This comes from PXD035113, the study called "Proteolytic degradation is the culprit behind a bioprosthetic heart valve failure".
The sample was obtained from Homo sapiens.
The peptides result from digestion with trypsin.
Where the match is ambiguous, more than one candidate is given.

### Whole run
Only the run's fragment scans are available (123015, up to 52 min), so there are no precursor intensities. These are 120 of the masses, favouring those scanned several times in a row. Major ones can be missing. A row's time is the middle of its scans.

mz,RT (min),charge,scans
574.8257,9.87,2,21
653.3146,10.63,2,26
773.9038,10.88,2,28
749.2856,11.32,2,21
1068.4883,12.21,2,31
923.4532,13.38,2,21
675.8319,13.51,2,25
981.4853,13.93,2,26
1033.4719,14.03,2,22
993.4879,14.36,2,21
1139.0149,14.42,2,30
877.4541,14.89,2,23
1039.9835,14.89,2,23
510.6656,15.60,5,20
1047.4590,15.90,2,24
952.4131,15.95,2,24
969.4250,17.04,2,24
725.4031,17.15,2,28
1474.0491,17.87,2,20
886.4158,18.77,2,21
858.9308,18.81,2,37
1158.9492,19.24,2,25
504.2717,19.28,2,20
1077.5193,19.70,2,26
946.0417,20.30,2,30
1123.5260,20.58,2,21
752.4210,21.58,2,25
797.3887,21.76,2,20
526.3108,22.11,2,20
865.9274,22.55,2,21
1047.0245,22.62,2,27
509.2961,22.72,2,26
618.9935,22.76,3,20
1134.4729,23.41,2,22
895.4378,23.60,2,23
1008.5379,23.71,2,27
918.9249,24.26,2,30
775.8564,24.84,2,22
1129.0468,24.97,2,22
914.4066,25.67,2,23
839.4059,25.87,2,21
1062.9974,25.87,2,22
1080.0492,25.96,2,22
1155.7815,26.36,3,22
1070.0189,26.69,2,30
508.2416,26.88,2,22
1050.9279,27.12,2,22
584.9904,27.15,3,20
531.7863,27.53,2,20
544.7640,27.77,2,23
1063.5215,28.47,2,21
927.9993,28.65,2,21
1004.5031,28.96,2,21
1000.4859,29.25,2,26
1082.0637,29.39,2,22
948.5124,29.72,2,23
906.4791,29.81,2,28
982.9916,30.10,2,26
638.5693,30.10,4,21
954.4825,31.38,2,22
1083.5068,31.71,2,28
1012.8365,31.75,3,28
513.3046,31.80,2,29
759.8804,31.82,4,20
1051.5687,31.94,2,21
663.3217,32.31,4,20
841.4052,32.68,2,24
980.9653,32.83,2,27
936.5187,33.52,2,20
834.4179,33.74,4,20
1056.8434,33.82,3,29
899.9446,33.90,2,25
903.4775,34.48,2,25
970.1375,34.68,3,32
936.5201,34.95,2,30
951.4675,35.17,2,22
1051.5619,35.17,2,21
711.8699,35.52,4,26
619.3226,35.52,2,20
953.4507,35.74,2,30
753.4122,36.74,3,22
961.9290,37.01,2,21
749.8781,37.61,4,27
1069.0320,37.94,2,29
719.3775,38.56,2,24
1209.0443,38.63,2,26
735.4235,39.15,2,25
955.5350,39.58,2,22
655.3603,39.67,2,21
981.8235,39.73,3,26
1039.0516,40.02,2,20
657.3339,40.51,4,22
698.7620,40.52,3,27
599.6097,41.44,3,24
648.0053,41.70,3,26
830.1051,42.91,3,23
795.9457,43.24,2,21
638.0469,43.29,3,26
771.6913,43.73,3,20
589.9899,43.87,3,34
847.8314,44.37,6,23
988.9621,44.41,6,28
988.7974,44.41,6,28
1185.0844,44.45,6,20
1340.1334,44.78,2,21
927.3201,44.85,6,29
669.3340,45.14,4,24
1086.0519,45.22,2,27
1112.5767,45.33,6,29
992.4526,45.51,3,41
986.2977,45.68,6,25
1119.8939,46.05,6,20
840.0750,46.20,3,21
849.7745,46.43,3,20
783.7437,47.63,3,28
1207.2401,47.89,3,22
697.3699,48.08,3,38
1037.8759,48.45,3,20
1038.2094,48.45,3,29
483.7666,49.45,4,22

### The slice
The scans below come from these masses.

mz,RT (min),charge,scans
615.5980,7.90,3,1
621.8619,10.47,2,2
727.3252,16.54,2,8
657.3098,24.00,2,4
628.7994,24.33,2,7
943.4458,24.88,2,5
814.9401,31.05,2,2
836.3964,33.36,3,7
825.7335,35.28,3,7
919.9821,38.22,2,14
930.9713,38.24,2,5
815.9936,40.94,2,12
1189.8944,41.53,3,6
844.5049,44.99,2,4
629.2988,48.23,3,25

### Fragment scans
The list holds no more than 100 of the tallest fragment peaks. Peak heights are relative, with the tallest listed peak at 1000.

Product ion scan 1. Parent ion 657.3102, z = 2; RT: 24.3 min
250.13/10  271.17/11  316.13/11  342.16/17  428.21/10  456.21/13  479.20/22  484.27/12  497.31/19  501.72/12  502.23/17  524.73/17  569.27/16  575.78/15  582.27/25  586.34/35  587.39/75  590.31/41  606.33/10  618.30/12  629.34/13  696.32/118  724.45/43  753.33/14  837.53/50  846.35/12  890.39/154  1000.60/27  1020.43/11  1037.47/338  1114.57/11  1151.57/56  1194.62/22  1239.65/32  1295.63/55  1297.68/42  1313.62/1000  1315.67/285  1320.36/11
Marked peaks: 582.27 y4, 696.32 y5 +N, 890.39 y6 +H[Carbamidomethyl], 1037.47 y7 +F, 575.78 y8(2+) +I, 618.30 b4, 1020.43 y7-NH3, 590.31 a4, 1313.62 p
What it could be:
#1 YIFH[Carbamidomethyl]NFMER (confidence 90%)

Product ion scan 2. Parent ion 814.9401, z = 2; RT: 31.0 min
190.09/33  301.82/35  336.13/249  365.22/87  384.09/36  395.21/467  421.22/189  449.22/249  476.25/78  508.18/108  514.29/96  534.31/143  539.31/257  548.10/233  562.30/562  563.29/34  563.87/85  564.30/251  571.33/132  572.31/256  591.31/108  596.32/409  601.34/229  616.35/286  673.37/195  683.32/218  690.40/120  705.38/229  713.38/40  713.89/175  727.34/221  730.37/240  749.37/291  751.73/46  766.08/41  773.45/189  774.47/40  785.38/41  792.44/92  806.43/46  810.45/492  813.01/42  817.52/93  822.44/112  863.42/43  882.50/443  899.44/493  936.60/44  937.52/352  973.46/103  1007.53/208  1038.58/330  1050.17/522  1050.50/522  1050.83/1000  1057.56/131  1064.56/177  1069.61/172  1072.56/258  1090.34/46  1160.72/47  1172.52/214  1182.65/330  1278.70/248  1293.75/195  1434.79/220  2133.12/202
Marked peaks: 539.31 y4, 596.32 y5 +G, 810.45 y7 +LT, 1293.75 y11, 336.13 b3 +[Gln->pyro-Glu]-QSH, 449.22 b4 +I, 562.30 b5 +L, 792.44 y7-H2O, 730.37 b6-H2O, 1072.56 b10-H2O, 421.22 a4, 534.31 a5, 806.43 p-NH3(2+), 395.21 internal TGHV
What it could be:
#1 [Gln->pyro-Glu]-QSHILWALTGHVQR (confidence 90%)

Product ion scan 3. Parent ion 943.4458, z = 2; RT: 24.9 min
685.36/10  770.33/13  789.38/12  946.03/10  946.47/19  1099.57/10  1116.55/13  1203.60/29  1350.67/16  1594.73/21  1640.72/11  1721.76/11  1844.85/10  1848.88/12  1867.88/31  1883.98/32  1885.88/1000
Marked peaks: 685.36 y5, 1203.60 y11, 1350.67 y12 +F, 1594.73 y14 +ED, 1640.72 b14
What it could be:
#1 YKEDFSTTGTAYFEVK (confidence 90%)

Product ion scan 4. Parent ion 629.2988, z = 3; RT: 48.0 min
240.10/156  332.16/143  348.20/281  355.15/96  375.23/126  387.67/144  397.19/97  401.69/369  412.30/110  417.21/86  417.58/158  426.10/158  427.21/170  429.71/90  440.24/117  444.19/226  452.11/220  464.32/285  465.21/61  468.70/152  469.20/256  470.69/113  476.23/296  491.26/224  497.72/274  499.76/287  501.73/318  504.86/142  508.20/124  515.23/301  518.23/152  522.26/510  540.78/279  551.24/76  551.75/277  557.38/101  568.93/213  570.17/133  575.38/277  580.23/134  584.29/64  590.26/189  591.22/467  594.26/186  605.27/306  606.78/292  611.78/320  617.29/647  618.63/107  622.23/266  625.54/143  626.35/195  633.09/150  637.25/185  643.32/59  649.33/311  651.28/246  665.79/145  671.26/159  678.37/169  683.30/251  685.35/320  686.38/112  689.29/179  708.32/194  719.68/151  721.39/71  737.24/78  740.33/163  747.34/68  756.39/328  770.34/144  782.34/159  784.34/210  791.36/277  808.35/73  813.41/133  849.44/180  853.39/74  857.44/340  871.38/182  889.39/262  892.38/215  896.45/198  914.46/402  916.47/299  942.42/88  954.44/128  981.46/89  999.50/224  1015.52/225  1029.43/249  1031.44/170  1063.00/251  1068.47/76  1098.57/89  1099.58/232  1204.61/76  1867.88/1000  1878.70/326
Marked peaks: 375.23 y3 +EVK, 685.35 y5 +YF, 756.39 y6 +A, 857.44 y7 +T, 914.46 y8 +G, 1015.52 y9 +T, 683.30 b5, 770.34 b6 +S, 871.38 b7 +T, 515.23 b9(2+) +TG, 896.45 y8-H2O, 853.39 y15-NH3(2+), 518.23 b4-H2O, 747.34 b13-H2O(2+)
What it could be:
#1 YKEDFSTTGTAYFEVK (confidence 99%)

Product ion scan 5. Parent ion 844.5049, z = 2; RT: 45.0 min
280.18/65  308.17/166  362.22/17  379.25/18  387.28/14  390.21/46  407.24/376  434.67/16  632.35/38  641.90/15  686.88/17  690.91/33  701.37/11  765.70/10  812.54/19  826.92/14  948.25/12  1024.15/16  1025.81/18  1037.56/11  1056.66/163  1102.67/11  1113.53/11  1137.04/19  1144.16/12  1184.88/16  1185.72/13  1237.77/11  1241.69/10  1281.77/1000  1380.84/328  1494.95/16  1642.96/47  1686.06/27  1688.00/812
Marked peaks: 387.28 y3 +LVR, 812.54 y7, 1056.66 y9 +PF, 1281.77 y12 +PGA, 1380.84 y13 +V, 690.91 y13(2+), 308.17 b2 +[Carbamidomethyl]-HL, 407.24 b3 +V, 632.35 b6 +PGA, 280.18 a2, 379.25 a3, 1688.00 p
What it could be:
#1 [Carbamidomethyl]-HLVPGAPFLLQALVR (confidence 20%)
#2 H[Carbamidomethyl]LVPGAPFLLQALVR (confidence 20%)

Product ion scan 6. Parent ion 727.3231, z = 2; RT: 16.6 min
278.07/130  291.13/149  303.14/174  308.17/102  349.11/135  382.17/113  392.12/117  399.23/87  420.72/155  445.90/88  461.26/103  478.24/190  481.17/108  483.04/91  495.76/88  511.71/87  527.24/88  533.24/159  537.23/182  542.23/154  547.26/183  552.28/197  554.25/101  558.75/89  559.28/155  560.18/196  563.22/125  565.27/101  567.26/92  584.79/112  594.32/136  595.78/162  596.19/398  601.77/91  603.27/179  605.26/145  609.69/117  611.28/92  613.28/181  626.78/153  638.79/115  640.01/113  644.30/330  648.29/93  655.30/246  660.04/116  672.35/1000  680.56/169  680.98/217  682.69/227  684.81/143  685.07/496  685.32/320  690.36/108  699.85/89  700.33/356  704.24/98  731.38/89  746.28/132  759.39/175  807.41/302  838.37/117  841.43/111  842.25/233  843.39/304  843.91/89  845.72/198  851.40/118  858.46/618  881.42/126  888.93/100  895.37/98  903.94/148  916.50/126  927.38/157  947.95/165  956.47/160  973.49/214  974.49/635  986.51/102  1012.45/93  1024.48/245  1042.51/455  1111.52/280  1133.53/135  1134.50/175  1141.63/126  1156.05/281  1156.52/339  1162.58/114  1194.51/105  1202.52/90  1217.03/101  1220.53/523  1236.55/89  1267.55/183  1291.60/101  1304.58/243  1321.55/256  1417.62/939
Marked peaks: 481.17 y4, 596.19 y5 +D, 895.37 y8 +LSV, 559.28 b4, 672.35 b5 +L, 759.39 b6 +S, 858.46 b7 +V, 973.49 b8 +D, 1133.53 b9 +C[Carbamidomethyl], 567.26 b9(2+), 1220.53 b10 +S, 303.14 y3-H2O, 638.79 y11-NH3(2+), 542.23 b4-NH3, 841.43 b7-NH3, 420.72 b7-H2O(2+), 956.47 b8-NH3, 478.24 b8-H2O(2+), 558.75 b9-NH3(2+), 1202.52 b10-H2O, 601.77 b10-H2O(2+), 1304.58 b11-NH3, 399.23 internal REI
What it could be:
#1 C[Carbamidomethyl]REILSVDC[Carbamidomethyl]STN (confidence 99%)

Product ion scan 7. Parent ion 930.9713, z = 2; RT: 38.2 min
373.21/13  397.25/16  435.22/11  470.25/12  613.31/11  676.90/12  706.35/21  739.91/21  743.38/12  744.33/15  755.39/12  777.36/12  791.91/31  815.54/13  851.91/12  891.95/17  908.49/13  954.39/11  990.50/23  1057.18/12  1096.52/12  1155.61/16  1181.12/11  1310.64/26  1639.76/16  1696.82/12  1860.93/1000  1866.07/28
Marked peaks: 1155.61 y9, 435.22 b4, 706.35 b7 +GVD, 1310.64 b12, 1696.82 b15-H2O, 1860.93 p
What it could be:
#1 ALVEGVDQLFTDYQIK with a sodium ion in place of a proton (+21.982 Da); the site is not settled (confidence 40%)

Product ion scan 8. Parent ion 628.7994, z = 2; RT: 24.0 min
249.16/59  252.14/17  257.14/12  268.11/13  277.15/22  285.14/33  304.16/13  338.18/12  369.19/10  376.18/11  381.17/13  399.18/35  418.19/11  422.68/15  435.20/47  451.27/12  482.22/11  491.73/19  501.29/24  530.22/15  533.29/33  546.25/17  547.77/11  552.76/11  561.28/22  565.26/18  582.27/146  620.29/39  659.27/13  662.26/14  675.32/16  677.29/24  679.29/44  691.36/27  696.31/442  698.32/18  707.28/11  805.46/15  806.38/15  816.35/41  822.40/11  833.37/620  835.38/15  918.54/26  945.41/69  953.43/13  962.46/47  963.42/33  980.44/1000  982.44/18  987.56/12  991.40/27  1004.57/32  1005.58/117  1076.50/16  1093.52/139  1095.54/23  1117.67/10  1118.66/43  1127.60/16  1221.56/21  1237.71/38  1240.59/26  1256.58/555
Against scan 1, this peptide measures about 57.02 Da lighter. The peaks in common include scan 1's y4 and y5. Moved by the same mass: that scan's b4 to 561.28, y6 to 833.37, y7 to 980.44.
Marked peaks: 304.16 y2 +ER, 435.20 y3 +M, 582.27 y4 +F, 696.31 y5 +N, 833.37 y6 +H, 980.44 y7 +F, 1093.52 y8 +I, 277.15 b2 +YI, 561.28 b4 +FH, 675.32 b5 +N, 822.40 b6 +F, 953.43 b7 +M, 679.29 y5-NH3, 816.35 y6-NH3, 963.42 y7-NH3, 482.22 y7-NH3(2+), 1076.50 y8-NH3, 249.16 a2, 533.29 a4, 1256.58 p, 257.14 internal FH-CO, 285.14 internal FH, 399.18 internal FHN
What it could be:
#1 YIFHNFMER (confidence 99%)

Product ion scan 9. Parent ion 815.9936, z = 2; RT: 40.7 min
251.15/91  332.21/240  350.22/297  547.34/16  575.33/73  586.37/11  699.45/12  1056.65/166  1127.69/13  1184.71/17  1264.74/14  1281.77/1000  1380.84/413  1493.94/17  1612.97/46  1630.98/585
Marked peaks: 586.37 y5, 699.45 y6 +L, 1056.65 y9 +PFL, 1127.69 y10 +A, 1184.71 y11 +G, 1281.77 y12 +P, 1380.84 y13 +V, 251.15 b2 +HL, 350.22 b3 +V, 575.33 b6 +PGA, 1264.74 y12-NH3, 332.21 b3-H2O, 547.34 a6, 1630.98 p
What it could be:
#1 HLVPGAPFLLQALVR (confidence 99%)

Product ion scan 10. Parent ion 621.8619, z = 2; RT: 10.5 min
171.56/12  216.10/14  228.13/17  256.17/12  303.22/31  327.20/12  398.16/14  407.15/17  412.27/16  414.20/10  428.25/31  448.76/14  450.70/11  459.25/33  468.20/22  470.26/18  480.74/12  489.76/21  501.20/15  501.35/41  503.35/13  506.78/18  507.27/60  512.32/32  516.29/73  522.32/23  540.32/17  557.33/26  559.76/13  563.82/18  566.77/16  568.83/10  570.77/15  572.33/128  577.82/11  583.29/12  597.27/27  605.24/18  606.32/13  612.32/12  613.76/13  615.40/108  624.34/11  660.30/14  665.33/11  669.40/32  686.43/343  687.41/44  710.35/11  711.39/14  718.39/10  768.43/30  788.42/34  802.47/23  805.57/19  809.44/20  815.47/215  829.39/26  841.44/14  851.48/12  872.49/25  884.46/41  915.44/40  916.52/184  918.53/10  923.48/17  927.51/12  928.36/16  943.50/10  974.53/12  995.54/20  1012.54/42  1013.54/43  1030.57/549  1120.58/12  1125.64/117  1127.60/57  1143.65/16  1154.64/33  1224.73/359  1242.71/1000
Marked peaks: 303.22 y2 +RK, 501.35 y4 +VV, 615.40 y5 +N, 686.43 y6 +A, 815.47 y7 +E, 916.52 y8 +T, 1030.57 y9 +N, 1143.65 y10 +L, 572.33 y10(2+), 327.20 b3 +VLN, 428.25 b4 +T, 841.44 b8, 669.40 y6-NH3, 1012.54 y9-H2O, 1013.54 y9-NH3, 506.78 y9-H2O(2+), 507.27 y9-NH3(2+), 1125.64 y10-H2O, 563.82 y10-NH3(2+), 923.48 b9-NH3, 1242.71 p, 228.13 internal LN, 414.20 internal EANV
What it could be:
#1 VLNTEANVVRK (confidence 99%)

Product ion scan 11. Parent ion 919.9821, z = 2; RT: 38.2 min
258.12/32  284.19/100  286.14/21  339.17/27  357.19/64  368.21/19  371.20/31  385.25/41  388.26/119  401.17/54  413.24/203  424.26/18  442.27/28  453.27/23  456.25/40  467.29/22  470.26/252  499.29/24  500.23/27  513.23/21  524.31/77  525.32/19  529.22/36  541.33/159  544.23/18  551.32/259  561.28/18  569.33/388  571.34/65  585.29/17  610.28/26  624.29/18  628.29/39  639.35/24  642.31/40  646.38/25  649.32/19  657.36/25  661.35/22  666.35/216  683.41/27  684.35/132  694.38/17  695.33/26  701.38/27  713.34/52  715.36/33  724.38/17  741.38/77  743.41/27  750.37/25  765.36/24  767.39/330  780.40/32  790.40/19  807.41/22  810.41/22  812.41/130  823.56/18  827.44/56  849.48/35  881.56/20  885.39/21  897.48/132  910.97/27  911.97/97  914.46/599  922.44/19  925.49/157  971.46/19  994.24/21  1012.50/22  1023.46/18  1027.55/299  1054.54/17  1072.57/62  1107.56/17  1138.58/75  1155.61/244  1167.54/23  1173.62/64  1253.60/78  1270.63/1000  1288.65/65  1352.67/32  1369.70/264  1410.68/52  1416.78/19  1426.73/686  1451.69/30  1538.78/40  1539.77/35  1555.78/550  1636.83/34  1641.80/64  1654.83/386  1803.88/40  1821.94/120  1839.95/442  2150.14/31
Marked peaks: 388.26 y3 +QIK, 551.32 y4 +Y, 666.35 y5 +D, 767.39 y6 +T, 914.46 y7 +F, 1027.55 y8 +L, 1155.61 y9 +Q, 1270.63 y10 +D, 1369.70 y11 +V, 1426.73 y12 +G, 1555.78 y13 +E, 1654.83 y14 +V, 284.19 b3 +ALV, 413.24 b4 +E, 470.26 b5 +G, 569.33 b6 +V, 684.35 b7 +D, 812.41 b8 +Q, 925.49 b9 +L, 1072.57 b10 +F, 1173.62 b11 +T, 1288.65 b12 +D, 1451.69 b13 +Y, 649.32 y5-NH3, 750.37 y6-NH3, 1138.58 y9-NH3, 1253.60 y10-NH3, 1352.67 y11-NH3, 1636.83 y14-H2O, 1054.54 b10-H2O, 385.25 a4, 442.27 a5, 541.33 a6, 910.97 p-H2O(2+), 286.14 internal VEG, 456.25 internal VDQL
What it could be:
#1 ALVEGVDQLFTDYQIK (confidence 99%)

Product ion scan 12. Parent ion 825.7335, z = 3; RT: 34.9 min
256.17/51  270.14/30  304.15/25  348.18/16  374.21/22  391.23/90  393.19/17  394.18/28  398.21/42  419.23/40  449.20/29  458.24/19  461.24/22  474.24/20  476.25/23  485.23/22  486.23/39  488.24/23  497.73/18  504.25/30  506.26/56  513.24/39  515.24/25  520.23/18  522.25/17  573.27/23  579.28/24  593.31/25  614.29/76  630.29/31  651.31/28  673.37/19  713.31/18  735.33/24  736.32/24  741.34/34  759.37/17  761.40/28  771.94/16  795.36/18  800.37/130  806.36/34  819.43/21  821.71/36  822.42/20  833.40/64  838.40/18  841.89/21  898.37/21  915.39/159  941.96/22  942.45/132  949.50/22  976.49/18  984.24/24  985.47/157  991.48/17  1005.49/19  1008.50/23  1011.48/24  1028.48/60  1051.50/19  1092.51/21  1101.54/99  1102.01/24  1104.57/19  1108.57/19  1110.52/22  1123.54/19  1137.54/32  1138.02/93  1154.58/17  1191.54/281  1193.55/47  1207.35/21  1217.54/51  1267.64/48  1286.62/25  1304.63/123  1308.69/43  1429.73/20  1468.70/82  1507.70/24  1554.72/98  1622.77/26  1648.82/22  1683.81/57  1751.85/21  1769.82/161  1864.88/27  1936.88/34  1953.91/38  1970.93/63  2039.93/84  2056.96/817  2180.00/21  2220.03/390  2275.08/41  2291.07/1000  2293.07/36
Marked peaks: 398.21 y3 +NHK, 513.24 y4 +D, 614.29 y5 +T, 800.37 y6 +W, 915.39 y7 +D, 1028.48 y8 +I, 1191.54 y9 +Y, 1304.63 y10 +L, 1554.72 y12 +SY, 841.89 y13(2+) +Q, 1769.82 y14 +S, 941.96 y15(2+) +L, 985.47 y16(2+) +S, 2056.96 y17 +S, 2220.03 y18 +Y, 1110.52 y18(2+), 2291.07 y19 +A, 256.17 b3 +AIA, 419.23 b4 +Y, 506.26 b5 +S, 1008.50 b10, 898.37 y7-NH3, 449.20 y7-H2O(2+), 1286.62 y10-H2O, 833.40 y13-NH3(2+), 1864.88 y15-H2O, 2039.93 y17-NH3, 1102.01 y18-NH3(2+), 1137.54 y19-NH3(2+), 1193.55 y20-H2O(2+), 991.48 b10-NH3, 1267.64 b12-NH3
What it could be:
#1 AIAYSSLSQSYLYIDWTDNHK (confidence 99%)

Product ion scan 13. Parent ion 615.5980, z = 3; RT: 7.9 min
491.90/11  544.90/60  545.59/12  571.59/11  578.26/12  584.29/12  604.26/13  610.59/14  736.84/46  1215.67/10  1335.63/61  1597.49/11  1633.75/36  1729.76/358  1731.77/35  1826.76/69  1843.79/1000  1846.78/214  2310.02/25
Marked peaks: 1335.63 y11, 736.84 y12(2+) +H, 544.90 y13(3+) +C[Carbamidomethyl], 1729.76 y14 +P
What it could be:
#1 DPC[Carbamidomethyl]HGVTC[Carbamidomethyl]RPQETC[Carbamidomethyl]K (confidence 60%)

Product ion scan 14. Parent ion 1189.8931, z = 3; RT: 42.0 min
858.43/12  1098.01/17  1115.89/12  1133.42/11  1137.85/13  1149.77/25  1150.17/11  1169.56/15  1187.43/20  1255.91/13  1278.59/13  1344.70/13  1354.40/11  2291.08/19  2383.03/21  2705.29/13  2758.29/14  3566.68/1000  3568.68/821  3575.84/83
Marked peaks: 1098.01 y19(2+), 1278.59 y22(2+) +YTP
What it could be:
#1 HNVYINGITYTPVSSTN[Deamidated]EKDMYSFLEDMGLK (confidence 15%)
#2 HNVYIN[Deamidated]GITYTPVSSTNEKDMYSFLEDMGLK (confidence 15%)

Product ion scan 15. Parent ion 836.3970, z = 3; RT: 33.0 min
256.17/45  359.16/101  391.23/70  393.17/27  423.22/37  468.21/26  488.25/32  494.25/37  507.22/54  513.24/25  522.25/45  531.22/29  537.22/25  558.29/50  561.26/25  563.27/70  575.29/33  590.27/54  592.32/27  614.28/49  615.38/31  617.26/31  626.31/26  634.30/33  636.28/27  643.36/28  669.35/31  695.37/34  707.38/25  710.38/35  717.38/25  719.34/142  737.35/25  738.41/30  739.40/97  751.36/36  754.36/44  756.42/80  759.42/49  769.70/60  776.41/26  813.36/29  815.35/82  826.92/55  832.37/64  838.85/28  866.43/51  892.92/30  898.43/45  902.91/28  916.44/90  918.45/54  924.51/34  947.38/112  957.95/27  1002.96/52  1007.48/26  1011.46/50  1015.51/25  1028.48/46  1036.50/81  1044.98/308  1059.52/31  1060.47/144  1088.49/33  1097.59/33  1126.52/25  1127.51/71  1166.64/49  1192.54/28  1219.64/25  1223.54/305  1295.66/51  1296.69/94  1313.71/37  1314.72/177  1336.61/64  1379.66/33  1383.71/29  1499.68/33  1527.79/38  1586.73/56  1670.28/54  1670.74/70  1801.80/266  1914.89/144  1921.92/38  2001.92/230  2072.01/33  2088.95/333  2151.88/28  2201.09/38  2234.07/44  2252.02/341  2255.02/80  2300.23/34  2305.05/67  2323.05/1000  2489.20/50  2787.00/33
Against scan 12, this peptide measures about 31.99 Da heavier. The peaks in common include that scan's b3 and y4. Shifted by that mass: scan 12's y6 to 832.37, y7 to 947.38, y8 to 1060.47, y9 to 1223.54, y10 to 1336.61.
Marked peaks: 513.24 y4, 832.37 y6 +W[Dioxidation]T, 947.38 y7 +D, 1060.47 y8 +I, 1223.54 y9 +Y, 1336.61 y10 +L, 1499.68 y11 +Y, 1586.73 y12 +S, 1801.80 y14 +SQ, 1914.89 y15 +L, 957.95 y15(2+), 2001.92 y16 +S, 2088.95 y17 +S, 1044.98 y17(2+), 2252.02 y18 +Y, 1126.52 y18(2+), 2323.05 y19 +A, 256.17 b3 +AIA, 2305.05 y19-H2O, 488.25 b5-H2O
What it could be:
#1 AIAYSSLSQSYLYIDW[Dioxidation]TDNHK (confidence 90%)

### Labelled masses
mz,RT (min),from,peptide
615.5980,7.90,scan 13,DPC[Carbamidomethyl]HGVTC[Carbamidomethyl]RPQETC[Carbamidomethyl]K (uncertain)
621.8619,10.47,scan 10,VLNTEANVVRK
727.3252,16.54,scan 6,C[Carbamidomethyl]REILSVDC[Carbamidomethyl]STN
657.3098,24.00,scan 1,YIFH[Carbamidomethyl]NFMER
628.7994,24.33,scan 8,YIFHNFMER
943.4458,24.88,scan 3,YKEDFSTTGTAYFEVK
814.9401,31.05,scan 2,[Gln->pyro-Glu]-QSHILWALTGHVQR
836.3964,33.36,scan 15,AIAYSSLSQSYLYIDW[Dioxidation]TDNHK
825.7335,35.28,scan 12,AIAYSSLSQSYLYIDWTDNHK
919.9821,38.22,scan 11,ALVEGVDQLFTDYQIK
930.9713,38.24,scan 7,ALVEGVDQLFTDYQIK with a sodium ion in place of a proton (+21.982 Da); the site is not settled (only a guess)
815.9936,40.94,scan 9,HLVPGAPFLLQALVR
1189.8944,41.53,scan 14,HNVYINGITYTPVSSTN[Deamidated]EKDMYSFLEDMGLK (only a guess)
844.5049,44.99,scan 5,[Carbamidomethyl]-HLVPGAPFLLQALVR (only a guess)
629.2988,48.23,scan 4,YKEDFSTTGTAYFEVK